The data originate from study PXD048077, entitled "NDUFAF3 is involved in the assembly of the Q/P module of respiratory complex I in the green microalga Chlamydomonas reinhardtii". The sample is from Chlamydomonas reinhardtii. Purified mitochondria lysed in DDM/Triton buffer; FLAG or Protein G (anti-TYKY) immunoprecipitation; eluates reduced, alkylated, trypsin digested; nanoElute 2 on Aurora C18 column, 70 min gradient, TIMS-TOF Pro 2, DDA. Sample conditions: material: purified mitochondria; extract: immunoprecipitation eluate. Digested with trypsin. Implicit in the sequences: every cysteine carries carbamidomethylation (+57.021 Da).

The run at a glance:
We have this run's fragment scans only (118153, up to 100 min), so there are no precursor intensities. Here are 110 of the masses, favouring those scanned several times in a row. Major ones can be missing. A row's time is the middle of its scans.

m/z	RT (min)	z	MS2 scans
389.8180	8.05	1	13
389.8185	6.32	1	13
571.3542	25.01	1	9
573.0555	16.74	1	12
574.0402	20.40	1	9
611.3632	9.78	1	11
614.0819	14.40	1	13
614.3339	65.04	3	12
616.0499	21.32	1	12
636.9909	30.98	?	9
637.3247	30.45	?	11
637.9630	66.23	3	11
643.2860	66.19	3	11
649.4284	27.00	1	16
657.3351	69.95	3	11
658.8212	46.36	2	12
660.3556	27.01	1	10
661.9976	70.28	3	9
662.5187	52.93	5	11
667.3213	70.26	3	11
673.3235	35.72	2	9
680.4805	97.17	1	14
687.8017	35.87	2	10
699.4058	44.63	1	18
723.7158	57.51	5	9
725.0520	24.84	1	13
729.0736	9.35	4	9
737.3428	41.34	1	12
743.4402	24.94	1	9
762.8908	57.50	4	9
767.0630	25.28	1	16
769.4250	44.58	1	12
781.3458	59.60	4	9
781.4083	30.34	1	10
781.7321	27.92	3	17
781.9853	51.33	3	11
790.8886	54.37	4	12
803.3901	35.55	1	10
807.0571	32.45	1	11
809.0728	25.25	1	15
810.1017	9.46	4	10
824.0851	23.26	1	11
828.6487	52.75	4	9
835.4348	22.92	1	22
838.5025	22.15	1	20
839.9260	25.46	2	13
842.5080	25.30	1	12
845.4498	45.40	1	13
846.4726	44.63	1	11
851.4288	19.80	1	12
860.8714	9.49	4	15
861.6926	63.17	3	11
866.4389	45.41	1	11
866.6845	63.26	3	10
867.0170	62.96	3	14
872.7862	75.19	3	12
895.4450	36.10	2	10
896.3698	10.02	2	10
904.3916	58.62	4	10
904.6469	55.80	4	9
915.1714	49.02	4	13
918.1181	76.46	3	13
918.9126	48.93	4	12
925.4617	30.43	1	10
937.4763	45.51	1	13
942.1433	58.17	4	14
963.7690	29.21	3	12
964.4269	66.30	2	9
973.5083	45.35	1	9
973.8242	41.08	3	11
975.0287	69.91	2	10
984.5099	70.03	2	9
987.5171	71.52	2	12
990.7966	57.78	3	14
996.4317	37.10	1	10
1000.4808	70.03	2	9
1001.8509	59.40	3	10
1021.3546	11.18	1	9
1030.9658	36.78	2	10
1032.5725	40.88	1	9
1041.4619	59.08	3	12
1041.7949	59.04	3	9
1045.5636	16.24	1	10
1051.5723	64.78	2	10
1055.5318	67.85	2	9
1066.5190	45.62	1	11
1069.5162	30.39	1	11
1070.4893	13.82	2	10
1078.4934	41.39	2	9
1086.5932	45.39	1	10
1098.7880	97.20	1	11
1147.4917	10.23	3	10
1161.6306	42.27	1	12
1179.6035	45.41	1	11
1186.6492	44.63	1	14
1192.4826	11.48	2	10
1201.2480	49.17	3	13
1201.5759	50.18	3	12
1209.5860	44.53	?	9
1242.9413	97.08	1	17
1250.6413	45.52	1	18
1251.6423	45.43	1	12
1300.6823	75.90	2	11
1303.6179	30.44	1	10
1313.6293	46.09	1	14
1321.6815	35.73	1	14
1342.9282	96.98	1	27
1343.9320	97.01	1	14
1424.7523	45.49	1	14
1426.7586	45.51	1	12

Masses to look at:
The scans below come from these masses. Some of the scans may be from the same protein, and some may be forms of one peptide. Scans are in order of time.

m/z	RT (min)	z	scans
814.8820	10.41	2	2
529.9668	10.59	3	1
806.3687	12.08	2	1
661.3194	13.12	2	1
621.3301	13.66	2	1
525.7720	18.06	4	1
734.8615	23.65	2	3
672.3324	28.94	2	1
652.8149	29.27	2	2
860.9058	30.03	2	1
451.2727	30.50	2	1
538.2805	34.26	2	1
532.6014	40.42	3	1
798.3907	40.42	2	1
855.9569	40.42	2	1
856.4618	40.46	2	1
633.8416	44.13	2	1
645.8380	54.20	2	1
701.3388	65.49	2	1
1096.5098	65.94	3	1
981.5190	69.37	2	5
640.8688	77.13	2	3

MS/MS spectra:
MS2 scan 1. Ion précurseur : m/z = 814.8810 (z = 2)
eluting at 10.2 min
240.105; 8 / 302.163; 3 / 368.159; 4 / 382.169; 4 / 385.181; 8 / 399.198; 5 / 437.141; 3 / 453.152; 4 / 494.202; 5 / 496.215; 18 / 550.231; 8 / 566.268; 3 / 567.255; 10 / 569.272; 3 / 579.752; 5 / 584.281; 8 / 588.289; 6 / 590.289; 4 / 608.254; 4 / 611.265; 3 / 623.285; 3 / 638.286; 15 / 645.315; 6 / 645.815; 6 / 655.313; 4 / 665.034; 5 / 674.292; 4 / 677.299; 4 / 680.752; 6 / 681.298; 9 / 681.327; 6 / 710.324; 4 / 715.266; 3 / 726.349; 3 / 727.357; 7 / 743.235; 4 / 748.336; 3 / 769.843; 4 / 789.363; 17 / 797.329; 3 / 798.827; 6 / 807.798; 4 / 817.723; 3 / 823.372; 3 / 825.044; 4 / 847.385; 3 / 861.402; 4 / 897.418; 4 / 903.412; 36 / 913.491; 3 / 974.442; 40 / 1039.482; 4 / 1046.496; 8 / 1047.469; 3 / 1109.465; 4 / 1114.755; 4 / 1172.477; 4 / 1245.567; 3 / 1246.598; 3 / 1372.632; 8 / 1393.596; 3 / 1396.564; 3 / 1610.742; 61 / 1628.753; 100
What each peak is:
* 588.289 = y5
* 645.315 = y6 +G
* 789.363 = y8 +GS
* 903.412 = y10 +GG
* 974.442 = y11 +A
* 1372.632 = y15
* 385.181 = b3 +QQQ
* 584.281 = b5 +QA
* 655.313 = b6 +A
* 726.349 = b7 +A
* 897.418 = b10 +GGG
* 368.159 = b3-NH3
* 496.215 = b4-NH3
* 566.268 = b5-H2O
* 567.255 = b5-NH3
* 638.286 = b6-NH3
* 823.372 = b9-NH3
* 1628.753 = precursor
* 399.198 = int. QQAA
Putative peptide: QQQQAAAGGGSGPCGVR (99%)

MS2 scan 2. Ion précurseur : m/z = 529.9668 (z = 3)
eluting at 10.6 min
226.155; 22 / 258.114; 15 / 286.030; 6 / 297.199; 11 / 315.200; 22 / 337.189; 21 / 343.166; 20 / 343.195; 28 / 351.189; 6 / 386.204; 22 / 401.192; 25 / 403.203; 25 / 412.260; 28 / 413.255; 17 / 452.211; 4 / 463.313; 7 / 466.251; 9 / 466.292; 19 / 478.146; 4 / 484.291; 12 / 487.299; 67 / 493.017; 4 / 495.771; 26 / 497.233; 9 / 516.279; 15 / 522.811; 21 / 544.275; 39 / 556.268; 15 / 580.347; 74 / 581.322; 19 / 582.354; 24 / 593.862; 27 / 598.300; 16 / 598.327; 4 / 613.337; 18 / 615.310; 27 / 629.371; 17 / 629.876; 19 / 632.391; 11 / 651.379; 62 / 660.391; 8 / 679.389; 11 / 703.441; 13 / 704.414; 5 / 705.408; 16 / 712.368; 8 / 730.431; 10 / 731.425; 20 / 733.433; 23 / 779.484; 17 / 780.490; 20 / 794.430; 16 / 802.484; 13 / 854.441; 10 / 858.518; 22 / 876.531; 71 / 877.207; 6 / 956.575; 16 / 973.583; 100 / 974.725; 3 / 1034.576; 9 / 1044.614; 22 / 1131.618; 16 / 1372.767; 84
What each peak is:
* 315.200 = y3 +APK
* 412.260 = y4 +P
* 580.347 = y6 +PA
* 651.379 = y7 +A
* 779.484 = y8 +K
* 876.531 = y9 +P
* 973.583 = y10 +P
* 487.299 = y10^2
* 1044.614 = y11 +A
* 522.811 = y11^2
* 593.862 = y13^2 +AA
* 629.371 = y14^2 +A
* 1372.767 = y15 +D
* 544.275 = b6
* 615.310 = b7 +A
* 712.368 = b8 +P
* 226.155 = y2-H2O
* 956.575 = y10-NH3
* 495.771 = b11-H2O^2
* 516.279 = a6
* 337.189 = int. AAPP
* 386.204 = int. KDAA
* 629.876 = y14^2+i
Putative peptide: SKDAAAAPPKAPAPAPK (99%)

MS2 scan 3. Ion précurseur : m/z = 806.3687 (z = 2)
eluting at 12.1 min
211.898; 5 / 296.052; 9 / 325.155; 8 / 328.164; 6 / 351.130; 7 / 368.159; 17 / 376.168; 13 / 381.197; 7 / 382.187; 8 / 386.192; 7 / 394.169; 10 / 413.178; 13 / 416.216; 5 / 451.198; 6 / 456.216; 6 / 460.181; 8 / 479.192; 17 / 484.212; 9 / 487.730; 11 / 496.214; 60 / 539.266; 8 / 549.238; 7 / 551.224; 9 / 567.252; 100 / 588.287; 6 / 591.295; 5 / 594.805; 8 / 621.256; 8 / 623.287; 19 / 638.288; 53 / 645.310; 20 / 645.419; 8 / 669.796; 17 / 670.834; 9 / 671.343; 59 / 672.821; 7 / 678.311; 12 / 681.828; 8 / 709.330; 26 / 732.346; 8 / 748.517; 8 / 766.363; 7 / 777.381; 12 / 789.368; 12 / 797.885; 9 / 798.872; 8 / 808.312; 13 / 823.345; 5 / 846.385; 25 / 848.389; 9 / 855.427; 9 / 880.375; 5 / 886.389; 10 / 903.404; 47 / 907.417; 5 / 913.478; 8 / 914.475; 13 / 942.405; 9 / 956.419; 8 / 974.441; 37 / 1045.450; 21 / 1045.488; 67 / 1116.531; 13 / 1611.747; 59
Compared with scan 1, the neutral mass is about 17.02 Da lighter. Recurring here: scan 1's y5, y6, y8, y10 and y11. Shifted by that mass: scan 1's b3 to 368.159, b5 to 567.252, b6 to 638.288, b7 to 709.330, b10 to 880.375.
What each peak is:
* 588.287 = y5
* 645.310 = y6 +G
* 732.346 = y7 +S
* 789.368 = y8 +G
* 846.385 = y9 +G
* 903.404 = y10 +G
* 974.441 = y11 +A
* 487.730 = y11^2
* 1045.488 = y12 +A
* 1116.531 = y13 +A
* 368.159 = b3 +[Gln->pyro-Glu]-QQQ
* 496.214 = b4 +Q
* 567.252 = b5 +A
* 638.288 = b6 +A
* 709.330 = b7 +A
* 766.363 = b8 +G
* 880.375 = b10 +GG
* 886.389 = y10-NH3
* 956.419 = y11-H2O
* 678.311 = y15-NH3^2
* 351.130 = b3-NH3
* 479.192 = b4-NH3
* 549.238 = b5-H2O
* 621.256 = b6-NH3
* 328.164 = int. QQA
Putative peptide: [Gln->pyro-Glu]-QQQQAAAGGGSGPCGVR (99%)

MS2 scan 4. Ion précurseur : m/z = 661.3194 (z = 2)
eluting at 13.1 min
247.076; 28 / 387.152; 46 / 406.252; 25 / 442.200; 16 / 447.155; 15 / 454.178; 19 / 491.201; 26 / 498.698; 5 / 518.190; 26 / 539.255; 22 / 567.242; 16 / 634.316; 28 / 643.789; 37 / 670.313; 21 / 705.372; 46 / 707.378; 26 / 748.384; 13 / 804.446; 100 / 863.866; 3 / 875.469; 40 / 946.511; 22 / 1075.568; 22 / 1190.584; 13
What each peak is:
* 406.252 = y3 +MKK
* 705.372 = y6 +ANN
* 804.446 = y7 +V
* 875.469 = y8 +A
* 946.511 = y9 +A
* 1075.568 = y10 +E
* 1190.584 = y11 +D
* 247.076 = b2 +MD
* 447.155 = b4 +EA
* 518.190 = b5 +A
* 387.152 = int. DEAA
Putative peptide: MDEAAVANNMKK (99%)

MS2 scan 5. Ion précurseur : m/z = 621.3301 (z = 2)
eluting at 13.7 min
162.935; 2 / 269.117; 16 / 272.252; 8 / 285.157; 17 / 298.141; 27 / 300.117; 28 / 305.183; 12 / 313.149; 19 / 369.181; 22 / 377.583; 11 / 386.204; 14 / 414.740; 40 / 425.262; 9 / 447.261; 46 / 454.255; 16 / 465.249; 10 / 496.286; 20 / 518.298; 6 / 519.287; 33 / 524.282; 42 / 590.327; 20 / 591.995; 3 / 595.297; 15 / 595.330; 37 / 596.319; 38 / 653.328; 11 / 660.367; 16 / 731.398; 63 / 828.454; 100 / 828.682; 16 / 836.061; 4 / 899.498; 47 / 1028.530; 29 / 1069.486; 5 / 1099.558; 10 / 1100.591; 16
What each peak is:
* 305.183 = y3 +ASK
* 447.261 = y5 +AA
* 518.298 = y6 +A
* 660.367 = y8 +AA
* 731.398 = y9 +A
* 828.454 = y10 +P
* 414.740 = y10^2
* 899.498 = y11 +A
* 1028.530 = y12 +E
* 1099.558 = y13 +A
* 653.328 = b8
* 285.157 = int. AAAA
* 298.141 = int. EAP
* 369.181 = int. AEAP
Putative peptide: AAAEAPAAAAAAASK (99%)

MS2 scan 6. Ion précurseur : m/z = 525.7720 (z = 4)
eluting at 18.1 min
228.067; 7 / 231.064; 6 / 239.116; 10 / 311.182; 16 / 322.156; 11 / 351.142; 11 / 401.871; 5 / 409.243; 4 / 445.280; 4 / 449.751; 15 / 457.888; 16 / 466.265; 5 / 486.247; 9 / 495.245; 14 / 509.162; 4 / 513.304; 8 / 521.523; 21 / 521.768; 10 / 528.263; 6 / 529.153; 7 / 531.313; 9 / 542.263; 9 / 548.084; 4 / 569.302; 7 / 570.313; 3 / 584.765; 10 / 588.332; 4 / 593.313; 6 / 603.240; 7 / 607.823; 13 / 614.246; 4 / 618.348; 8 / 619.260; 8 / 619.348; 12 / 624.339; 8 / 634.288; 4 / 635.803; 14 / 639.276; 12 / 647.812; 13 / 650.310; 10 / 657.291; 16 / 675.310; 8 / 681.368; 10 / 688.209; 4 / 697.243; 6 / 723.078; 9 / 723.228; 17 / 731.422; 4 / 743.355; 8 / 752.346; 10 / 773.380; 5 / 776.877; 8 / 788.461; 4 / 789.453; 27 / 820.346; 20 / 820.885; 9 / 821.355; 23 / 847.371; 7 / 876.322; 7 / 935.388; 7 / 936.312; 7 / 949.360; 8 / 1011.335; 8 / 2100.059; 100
What each peak is: none made
Putative peptide: none found

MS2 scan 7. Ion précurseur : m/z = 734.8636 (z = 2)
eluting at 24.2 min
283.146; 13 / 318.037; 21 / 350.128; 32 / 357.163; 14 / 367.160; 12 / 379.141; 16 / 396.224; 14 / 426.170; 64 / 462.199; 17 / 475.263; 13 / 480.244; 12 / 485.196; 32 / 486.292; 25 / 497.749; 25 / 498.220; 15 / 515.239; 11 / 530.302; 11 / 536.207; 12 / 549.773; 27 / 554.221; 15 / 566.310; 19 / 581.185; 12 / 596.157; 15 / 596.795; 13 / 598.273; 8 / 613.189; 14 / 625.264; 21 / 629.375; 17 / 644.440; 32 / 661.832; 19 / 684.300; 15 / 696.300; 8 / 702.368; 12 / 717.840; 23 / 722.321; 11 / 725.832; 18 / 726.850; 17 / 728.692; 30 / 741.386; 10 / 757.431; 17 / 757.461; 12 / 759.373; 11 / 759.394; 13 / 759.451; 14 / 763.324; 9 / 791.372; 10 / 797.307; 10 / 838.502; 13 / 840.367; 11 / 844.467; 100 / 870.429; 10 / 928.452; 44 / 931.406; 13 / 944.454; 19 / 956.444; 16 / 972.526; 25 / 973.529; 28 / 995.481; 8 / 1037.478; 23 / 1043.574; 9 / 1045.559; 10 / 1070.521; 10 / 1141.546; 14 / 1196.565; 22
What each peak is:
* 530.302 = y5
* 629.375 = y6 +V
* 757.431 = y8 +GA
* 844.467 = y9 +S
* 972.526 = y10 +Q
* 1043.574 = y11 +A
* 426.170 = b3 +FYD
* 625.264 = b5 +AQ
* 840.367 = b8 +SGA
* 1141.546 = y12-NH3
* 283.146 = a2
* 973.529 = y10+i
Putative peptide: FYDAQSGAVQVAGR (90%)

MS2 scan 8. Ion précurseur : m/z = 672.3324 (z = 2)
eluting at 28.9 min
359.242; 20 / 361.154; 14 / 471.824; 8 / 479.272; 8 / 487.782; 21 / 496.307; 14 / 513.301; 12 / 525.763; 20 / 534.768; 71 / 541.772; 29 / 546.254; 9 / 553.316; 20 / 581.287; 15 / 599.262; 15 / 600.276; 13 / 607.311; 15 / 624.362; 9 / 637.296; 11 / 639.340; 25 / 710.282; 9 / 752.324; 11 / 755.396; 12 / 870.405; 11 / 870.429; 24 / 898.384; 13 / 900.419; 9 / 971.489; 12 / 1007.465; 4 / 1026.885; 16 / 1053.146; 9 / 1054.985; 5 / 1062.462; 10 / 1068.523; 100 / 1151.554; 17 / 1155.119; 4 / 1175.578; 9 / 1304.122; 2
What each peak is:
* 359.242 = y3 +ALR
* 496.307 = y4 +H
* 553.316 = y5 +G
* 624.362 = y6 +A
* 755.396 = y7 +M
* 870.429 = y8 +D
* 971.489 = y9 +T
* 1068.523 = y10 +P
* 534.768 = y10^2
* 479.272 = y4-NH3
* 525.763 = y10-H2O^2
Putative peptide: FQPTDMAGHALR (99%)

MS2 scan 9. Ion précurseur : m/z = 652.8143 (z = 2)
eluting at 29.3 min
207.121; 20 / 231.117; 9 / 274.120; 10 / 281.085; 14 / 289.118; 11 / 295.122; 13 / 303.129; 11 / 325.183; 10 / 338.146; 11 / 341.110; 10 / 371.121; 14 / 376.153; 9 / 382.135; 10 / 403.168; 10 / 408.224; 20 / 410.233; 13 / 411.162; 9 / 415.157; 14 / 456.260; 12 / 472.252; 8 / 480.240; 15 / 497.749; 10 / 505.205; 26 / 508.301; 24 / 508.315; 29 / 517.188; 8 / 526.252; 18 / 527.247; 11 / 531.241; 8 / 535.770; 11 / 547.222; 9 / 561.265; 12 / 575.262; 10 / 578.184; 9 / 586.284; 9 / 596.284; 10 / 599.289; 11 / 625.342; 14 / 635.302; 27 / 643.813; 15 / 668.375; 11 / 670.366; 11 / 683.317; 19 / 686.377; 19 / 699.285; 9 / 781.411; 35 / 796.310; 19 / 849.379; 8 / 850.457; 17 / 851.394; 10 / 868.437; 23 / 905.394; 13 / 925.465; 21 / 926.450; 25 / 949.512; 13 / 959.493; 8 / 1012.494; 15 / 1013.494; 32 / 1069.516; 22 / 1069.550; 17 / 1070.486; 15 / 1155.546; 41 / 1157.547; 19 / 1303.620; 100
What each peak is: none made
Putative peptide: none found

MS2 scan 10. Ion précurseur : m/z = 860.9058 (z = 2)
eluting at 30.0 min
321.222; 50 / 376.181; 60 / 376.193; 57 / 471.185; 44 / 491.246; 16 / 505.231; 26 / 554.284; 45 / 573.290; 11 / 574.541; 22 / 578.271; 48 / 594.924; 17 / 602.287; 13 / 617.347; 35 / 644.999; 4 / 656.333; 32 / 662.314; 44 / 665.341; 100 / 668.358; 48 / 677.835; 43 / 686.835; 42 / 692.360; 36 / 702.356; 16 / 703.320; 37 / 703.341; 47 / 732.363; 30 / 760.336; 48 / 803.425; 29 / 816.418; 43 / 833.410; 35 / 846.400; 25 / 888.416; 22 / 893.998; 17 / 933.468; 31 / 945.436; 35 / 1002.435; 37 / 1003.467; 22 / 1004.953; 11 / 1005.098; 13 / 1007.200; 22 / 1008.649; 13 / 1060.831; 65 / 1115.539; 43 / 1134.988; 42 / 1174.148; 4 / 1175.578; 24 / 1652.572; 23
What each peak is:
* 703.341 = y8
* 888.416 = y11 +GAG
* 945.436 = y12 +G
* 1115.539 = y14 +LG
* 376.181 = b3 +VEF
* 505.231 = b4 +E
* 833.410 = b8
Putative peptide: VEFETLGGGAGAGGQDGAK (90%)

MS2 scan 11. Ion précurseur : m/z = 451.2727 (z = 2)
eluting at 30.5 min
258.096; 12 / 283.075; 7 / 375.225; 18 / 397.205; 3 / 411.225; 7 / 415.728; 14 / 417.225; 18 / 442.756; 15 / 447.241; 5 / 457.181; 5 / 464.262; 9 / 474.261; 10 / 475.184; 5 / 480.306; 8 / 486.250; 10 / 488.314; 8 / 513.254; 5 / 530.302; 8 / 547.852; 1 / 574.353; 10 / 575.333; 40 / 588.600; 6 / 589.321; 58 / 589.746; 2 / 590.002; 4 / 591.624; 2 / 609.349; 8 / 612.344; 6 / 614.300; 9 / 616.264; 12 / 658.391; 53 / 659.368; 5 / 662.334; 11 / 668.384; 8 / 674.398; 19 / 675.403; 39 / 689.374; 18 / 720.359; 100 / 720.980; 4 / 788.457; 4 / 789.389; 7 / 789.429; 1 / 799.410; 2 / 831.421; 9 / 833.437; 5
What each peak is:
* 375.225 = y3 +VEK
* 488.314 = y4 +L
* 575.333 = y5 +S
* 674.398 = y6 +V
* 788.457 = y7 +N
* 397.205 = b4-NH3
* 609.349 = b6-NH3
* 442.756 = precursor-NH3^2
Putative peptide: LNVSLVEK (98%)

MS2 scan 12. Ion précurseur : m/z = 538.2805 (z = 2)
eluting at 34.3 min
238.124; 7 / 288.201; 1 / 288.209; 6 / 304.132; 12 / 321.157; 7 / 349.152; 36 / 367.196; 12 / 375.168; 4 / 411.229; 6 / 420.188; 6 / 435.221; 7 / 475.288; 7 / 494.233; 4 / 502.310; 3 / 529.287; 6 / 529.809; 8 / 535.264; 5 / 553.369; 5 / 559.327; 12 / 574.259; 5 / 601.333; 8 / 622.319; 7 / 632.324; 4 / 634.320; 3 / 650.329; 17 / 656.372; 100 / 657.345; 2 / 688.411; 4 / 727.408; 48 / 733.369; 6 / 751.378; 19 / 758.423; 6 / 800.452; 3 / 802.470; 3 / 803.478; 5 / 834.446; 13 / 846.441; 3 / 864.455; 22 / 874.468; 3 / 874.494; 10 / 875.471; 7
What each peak is:
* 288.201 = y2 +LR
* 559.327 = y5 +GVD
* 656.372 = y6 +P
* 727.408 = y7 +A
* 874.468 = y8 +F
* 349.152 = b3 +SNF
* 420.188 = b4 +A
* 574.259 = b6 +PG
* 321.157 = a3
Putative peptide: SNFAPGVDLR (99%)

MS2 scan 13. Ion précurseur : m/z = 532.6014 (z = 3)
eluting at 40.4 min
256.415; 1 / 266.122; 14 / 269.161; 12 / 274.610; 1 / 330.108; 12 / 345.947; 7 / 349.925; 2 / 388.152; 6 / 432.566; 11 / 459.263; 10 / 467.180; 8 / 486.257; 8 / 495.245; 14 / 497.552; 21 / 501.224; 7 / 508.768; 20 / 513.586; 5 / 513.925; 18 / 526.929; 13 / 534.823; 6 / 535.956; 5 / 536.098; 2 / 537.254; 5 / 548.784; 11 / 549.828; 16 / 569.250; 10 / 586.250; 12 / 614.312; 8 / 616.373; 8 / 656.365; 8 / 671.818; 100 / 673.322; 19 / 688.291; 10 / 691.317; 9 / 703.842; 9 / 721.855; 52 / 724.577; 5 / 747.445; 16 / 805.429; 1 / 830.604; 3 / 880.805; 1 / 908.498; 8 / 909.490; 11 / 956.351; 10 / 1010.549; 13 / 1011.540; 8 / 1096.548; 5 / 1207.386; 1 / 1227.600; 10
What each peak is:
* 616.373 = y5
* 908.498 = y7 +YE
* 1096.548 = y9 +ST
* 548.784 = y9^2
* 1227.600 = y10 +M
* 614.312 = y10^2
* 671.818 = y11^2 +D
* 513.586 = y13^3 +PV
* 688.291 = b7
* 569.250 = b6-H2O
* 526.929 = precursor-NH3^3
Putative peptide: GPVDMSTYEEALKR (90%)

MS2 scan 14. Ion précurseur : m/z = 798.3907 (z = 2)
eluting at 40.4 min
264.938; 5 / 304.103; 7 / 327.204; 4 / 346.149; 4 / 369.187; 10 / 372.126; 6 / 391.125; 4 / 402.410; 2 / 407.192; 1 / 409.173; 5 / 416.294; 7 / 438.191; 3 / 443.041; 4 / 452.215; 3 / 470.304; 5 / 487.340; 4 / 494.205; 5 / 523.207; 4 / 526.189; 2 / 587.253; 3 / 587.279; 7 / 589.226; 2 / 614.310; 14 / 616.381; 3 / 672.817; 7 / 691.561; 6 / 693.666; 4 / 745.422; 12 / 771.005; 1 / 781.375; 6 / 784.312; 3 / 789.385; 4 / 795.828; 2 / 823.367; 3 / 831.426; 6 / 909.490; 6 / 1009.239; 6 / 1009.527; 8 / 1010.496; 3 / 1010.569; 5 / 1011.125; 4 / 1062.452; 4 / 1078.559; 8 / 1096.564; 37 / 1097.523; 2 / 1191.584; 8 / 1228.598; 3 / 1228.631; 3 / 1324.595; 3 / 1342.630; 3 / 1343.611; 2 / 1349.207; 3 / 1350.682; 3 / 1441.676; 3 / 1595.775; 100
The same neutral mass as scan 13, in a different charge state and at about the same time. The peaks in common include that scan's y5, y9 and y10^2.
What each peak is:
* 416.294 = y3 +LKR
* 487.340 = y4 +A
* 616.381 = y5 +E
* 745.422 = y6 +E
* 1009.527 = y8 +TY
* 1096.564 = y9 +S
* 614.310 = y10^2 +M
* 1342.630 = y11 +D
* 1441.676 = y12 +V
* 587.253 = b6
* 470.304 = y4-NH3
* 1078.559 = y9-H2O
* 1324.595 = y11-H2O
* 789.385 = precursor-H2O^2
* 1595.775 = precursor
* 523.207 = int. TYEE
Putative peptide: GPVDMSTYEEALKR (99%)

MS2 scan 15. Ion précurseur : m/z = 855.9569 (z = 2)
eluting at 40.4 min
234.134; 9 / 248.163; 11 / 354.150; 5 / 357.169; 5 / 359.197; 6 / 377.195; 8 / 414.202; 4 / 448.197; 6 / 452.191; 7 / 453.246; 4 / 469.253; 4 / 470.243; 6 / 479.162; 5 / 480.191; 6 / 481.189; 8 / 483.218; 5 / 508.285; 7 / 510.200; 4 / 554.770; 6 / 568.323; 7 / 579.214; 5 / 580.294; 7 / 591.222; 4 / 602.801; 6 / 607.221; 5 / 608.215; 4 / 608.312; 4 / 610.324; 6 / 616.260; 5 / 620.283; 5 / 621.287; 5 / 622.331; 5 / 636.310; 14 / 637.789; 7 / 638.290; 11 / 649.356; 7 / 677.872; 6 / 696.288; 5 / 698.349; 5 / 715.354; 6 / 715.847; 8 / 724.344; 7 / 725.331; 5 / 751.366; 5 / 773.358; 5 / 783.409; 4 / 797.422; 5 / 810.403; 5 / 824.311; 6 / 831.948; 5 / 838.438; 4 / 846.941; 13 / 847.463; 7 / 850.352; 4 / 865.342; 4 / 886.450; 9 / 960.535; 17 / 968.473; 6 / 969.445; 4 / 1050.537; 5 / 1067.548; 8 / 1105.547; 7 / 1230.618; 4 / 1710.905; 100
What each peak is:
* 248.163 = y2 +TK
* 847.463 = y8
* 960.535 = y9 +L
* 649.356 = y12^2 +SHI
* 677.872 = y13^2 +G
* 414.202 = b5
* 638.290 = b7 +SH
* 751.366 = b8 +I
* 359.197 = y3-H2O
* 783.409 = y15-NH3^2
* 483.218 = b6-H2O
* 620.283 = b7-H2O
* 1105.547 = b12-NH3
* 602.801 = b13-NH3^2
* 846.941 = precursor-H2O^2
* 1710.905 = precursor
Putative peptide: GAEVGSHILSGNVLETK (90%)

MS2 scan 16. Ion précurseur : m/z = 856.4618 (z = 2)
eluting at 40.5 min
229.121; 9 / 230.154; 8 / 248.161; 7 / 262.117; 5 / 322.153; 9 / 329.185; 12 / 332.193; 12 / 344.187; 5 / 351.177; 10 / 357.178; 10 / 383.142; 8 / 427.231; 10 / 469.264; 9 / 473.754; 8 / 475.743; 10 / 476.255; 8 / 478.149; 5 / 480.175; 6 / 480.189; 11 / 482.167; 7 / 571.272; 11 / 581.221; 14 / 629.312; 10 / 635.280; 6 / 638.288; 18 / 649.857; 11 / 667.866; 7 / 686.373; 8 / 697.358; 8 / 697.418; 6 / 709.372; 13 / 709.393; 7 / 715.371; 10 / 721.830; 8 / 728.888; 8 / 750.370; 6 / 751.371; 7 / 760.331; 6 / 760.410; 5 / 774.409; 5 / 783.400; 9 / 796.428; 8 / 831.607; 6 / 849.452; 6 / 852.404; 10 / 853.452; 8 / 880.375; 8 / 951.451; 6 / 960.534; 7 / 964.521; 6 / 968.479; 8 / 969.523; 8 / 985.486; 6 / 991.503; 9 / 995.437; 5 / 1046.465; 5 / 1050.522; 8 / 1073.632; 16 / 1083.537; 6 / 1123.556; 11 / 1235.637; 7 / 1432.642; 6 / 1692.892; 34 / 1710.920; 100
What each peak is:
* 248.161 = y2 +TK
* 760.410 = y7
* 960.534 = y9 +LS
* 1073.632 = y10 +I
* 357.178 = b4
* 638.288 = b7 +GSH
* 751.371 = b8 +I
* 476.255 = b10^2 +LS
* 667.866 = b14^2
* 230.154 = y2-H2O
* 686.373 = y6-NH3
* 783.400 = y15-NH3^2
* 329.185 = a4
Putative peptide: GAEVGSHILSGNVLETK via the M+1 peak (65%)

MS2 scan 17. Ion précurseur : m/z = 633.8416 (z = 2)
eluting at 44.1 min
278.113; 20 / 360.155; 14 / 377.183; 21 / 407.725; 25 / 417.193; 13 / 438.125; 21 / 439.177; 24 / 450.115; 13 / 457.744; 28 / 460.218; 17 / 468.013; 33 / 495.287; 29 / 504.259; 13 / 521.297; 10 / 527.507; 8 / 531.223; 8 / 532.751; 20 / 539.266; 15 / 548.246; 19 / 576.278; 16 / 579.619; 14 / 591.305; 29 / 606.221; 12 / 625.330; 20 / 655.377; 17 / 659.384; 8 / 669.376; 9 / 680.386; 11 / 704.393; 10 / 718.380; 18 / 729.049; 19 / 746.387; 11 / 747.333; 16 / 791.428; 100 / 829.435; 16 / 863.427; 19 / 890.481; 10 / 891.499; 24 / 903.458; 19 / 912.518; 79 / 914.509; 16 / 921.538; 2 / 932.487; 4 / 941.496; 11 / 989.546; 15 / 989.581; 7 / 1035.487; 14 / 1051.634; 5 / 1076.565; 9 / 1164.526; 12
What each peak is:
* 591.305 = y5
* 704.393 = y6 +L
* 791.428 = y7 +S
* 890.481 = y8 +V
* 989.546 = y9 +V
* 495.287 = y9^2
* 278.113 = b2 +NY
* 377.183 = b3 +V
* 360.155 = b3-NH3
* 625.330 = precursor-NH3^2
Putative peptide: NYVVSLSEVTR (99%)

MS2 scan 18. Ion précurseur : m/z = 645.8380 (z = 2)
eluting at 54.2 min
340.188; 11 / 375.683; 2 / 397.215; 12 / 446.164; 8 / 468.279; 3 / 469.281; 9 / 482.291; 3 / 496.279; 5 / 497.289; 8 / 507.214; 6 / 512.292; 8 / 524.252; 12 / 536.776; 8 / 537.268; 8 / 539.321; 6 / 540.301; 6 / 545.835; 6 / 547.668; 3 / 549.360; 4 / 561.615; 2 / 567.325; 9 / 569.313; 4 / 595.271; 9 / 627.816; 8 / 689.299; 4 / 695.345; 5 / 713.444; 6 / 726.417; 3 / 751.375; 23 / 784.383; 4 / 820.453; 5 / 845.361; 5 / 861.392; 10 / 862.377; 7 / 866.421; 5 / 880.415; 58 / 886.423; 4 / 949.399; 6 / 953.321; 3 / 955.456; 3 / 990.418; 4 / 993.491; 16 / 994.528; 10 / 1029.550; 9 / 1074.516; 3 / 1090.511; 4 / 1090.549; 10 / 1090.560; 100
What each peak is:
* 524.252 = y4
* 751.375 = y7 +GVA
* 880.415 = y8 +E
* 993.491 = y9 +L
* 1090.549 = y10 +P
* 540.301 = b5
* 507.214 = y4-NH3
* 536.776 = y10-H2O^2
* 537.268 = y10-NH3^2
* 340.188 = int. PLE
* 496.279 = int. PLEGV
Putative peptide: SLPLEGVAFDSR (90%)

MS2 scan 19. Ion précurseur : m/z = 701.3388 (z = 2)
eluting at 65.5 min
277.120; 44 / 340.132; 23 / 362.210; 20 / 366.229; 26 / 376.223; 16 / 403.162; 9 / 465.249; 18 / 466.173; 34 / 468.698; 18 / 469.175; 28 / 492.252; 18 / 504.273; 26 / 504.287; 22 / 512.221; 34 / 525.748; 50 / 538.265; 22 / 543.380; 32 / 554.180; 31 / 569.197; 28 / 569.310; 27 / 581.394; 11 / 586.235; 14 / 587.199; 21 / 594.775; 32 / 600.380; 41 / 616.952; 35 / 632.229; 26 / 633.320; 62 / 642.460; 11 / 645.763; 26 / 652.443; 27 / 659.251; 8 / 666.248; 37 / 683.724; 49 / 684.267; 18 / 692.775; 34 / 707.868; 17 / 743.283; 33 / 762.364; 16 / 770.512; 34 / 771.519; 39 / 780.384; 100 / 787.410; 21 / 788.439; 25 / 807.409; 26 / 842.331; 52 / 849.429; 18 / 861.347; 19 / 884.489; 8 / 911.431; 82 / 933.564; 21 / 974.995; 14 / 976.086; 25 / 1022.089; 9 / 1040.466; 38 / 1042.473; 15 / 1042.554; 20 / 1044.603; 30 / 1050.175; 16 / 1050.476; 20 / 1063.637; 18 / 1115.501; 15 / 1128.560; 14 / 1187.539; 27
What each peak is:
* 376.223 = y4
* 504.273 = y5 +Q
* 633.320 = y6 +E
* 780.384 = y7 +F
* 911.431 = y8 +M
* 1040.466 = y9 +E
* 1187.539 = y10 +F
* 362.210 = b3 +TLF
* 762.364 = y7-H2O
* 512.221 = y9-NH3^2
Putative peptide: TLFEMFEQSAAK (99%)

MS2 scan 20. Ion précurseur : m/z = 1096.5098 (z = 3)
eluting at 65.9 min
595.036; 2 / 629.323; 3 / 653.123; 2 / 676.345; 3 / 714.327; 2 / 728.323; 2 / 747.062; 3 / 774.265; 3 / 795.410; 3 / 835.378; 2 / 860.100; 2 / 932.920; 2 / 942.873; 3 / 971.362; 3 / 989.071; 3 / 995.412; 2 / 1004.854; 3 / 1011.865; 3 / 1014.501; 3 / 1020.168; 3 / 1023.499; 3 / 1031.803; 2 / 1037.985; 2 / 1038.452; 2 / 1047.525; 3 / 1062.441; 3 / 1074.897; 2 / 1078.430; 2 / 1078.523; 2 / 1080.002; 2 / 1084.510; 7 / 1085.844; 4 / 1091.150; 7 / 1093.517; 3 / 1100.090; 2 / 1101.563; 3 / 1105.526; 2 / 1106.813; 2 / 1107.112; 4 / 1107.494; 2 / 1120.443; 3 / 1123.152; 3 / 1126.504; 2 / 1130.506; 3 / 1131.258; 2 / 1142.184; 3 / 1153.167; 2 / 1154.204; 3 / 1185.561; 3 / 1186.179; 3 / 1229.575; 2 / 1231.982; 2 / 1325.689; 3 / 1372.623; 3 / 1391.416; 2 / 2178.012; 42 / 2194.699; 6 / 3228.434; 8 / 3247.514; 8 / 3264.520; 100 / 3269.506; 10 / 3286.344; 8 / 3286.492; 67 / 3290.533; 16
What each peak is: none made
Putative peptide: unidentified

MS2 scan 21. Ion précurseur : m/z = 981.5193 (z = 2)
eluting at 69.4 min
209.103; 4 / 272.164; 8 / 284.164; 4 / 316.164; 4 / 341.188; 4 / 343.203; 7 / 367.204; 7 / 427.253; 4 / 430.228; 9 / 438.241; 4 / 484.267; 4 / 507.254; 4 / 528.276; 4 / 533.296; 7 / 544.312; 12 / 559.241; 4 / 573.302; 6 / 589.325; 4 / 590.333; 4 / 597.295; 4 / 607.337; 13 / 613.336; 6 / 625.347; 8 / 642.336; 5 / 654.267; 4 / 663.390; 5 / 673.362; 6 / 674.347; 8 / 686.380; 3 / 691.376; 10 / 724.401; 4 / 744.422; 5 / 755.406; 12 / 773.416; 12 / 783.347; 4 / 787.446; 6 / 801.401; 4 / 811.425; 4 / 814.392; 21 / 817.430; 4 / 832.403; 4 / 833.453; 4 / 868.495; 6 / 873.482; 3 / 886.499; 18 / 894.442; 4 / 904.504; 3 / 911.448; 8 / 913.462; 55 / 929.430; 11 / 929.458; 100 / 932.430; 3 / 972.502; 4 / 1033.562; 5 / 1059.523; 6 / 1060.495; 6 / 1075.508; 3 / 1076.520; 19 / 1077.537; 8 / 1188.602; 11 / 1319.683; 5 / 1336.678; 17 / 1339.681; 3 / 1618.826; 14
What each peak is: none made
Putative peptide: no reliable match

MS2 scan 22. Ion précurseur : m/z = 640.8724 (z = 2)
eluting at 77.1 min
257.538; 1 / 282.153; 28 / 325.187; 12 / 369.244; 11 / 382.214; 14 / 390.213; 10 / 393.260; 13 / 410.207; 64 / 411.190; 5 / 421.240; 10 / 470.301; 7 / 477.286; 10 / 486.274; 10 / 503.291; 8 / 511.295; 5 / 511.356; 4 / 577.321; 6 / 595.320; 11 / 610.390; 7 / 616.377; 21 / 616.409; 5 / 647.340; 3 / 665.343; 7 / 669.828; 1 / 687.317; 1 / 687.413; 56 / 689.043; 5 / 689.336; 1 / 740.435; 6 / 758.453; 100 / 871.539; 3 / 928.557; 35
What each peak is:
* 390.213 = y3 +QSR
* 503.291 = y4 +L
* 616.377 = y5 +L
* 687.413 = y6 +A
* 758.453 = y7 +A
* 871.539 = y8 +L
* 928.557 = y9 +G
* 410.207 = b5
* 486.274 = y4-NH3
* 740.435 = y7-H2O
* 647.340 = b8-H2O
Putative peptide: [Gln->pyro-Glu]-QGLAGLAALLQSR (99%)

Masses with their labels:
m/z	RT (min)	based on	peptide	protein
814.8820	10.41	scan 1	QQQQAAAGGGSGPCGVR	NADPH:adrenodoxin oxidoreductase, mitochondrial (A0A2K3CZ17)
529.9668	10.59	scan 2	SKDAAAAPPKAPAPAPK	Mitochondrial proton/calcium exchanger protein (A0A2K3CWS2)
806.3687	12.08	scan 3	[Gln->pyro-Glu]-QQQQAAAGGGSGPCGVR	NADPH:adrenodoxin oxidoreductase, mitochondrial (A0A2K3CZ17)
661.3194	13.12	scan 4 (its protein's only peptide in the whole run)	MDEAAVANNMKK	Uncharacterized protein (A8IZ27) (rests on one peptide)
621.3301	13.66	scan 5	AAAEAPAAAAAAASK	Cytochrome c peroxidase, mitochondrial (A0A2K3DF40)
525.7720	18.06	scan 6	unassigned	-
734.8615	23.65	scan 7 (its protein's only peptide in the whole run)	FYDAQSGAVQVAGR	Uncharacterized protein (A0A2K3CQU1) (rests on one peptide)
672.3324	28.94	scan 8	FQPTDMAGHALR	NADPH:adrenodoxin oxidoreductase, mitochondrial (A0A2K3CZ17)
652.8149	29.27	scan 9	unassigned	-
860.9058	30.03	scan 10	VEFETLGGGAGAGGQDGAK	Mitochondrial proton/calcium exchanger protein (A0A2K3CWS2)
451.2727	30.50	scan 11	LNVSLVEK	Mitochondrial proton/calcium exchanger protein (A0A2K3CWS2)
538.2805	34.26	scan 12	SNFAPGVDLR	Electron transfer flavoprotein-ubiquinone oxidoreductase (A0A2K3E1J5)
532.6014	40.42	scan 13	GPVDMSTYEEALKR	Electron transfer flavoprotein-ubiquinone oxidoreductase (A0A2K3E1J5)
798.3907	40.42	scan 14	GPVDMSTYEEALKR	Electron transfer flavoprotein-ubiquinone oxidoreductase (A0A2K3E1J5)
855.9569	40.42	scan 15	GAEVGSHILSGNVLETK	Electron transfer flavoprotein-ubiquinone oxidoreductase (A0A2K3E1J5)
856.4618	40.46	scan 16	GAEVGSHILSGNVLETK via the M+1 peak (uncertain)	Electron transfer flavoprotein-ubiquinone oxidoreductase (A0A2K3E1J5), if the peptide is right
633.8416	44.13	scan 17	NYVVSLSEVTR	Electron transfer flavoprotein-ubiquinone oxidoreductase (A0A2K3E1J5)
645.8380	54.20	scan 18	SLPLEGVAFDSR	NADPH:adrenodoxin oxidoreductase, mitochondrial (A0A2K3CZ17)
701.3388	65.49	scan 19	TLFEMFEQSAAK	Long-chain-fatty-acid--CoA ligase (A0A2K3CZB0)
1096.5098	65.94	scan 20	unassigned	-
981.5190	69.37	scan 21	unassigned	-
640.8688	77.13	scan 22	[Gln->pyro-Glu]-QGLAGLAALLQSR	NADPH:adrenodoxin oxidoreductase, mitochondrial (A0A2K3CZ17)

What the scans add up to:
- Scans 1, 3, 8, 18 and 22: 4 peptides of NADPH:adrenodoxin oxidoreductase, mitochondrial (CHLRE_13g562550v5, A0A2K3CZ17). These scans cover residues 215-226, 307-323, 388-399 and 482-494 of its 537 residues.
- Scans 2, 10 and 11: 3 peptides of Mitochondrial proton/calcium exchanger protein (CHLRE_15g639150v5, A0A2K3CWS2). These scans cover residues 101-117, 507-525 and 747-754 of its 932 residues.
- Scans 12, 13, 14, 15 and 17: 4 peptides of Electron transfer flavoprotein-ubiquinone oxidoreductase (CHLRE_02g094300v5, A0A2K3E1J5). These scans cover residues 40-56, 106-116, 164-173 and 362-375 of its 549 residues. Scan 16 may belong here too.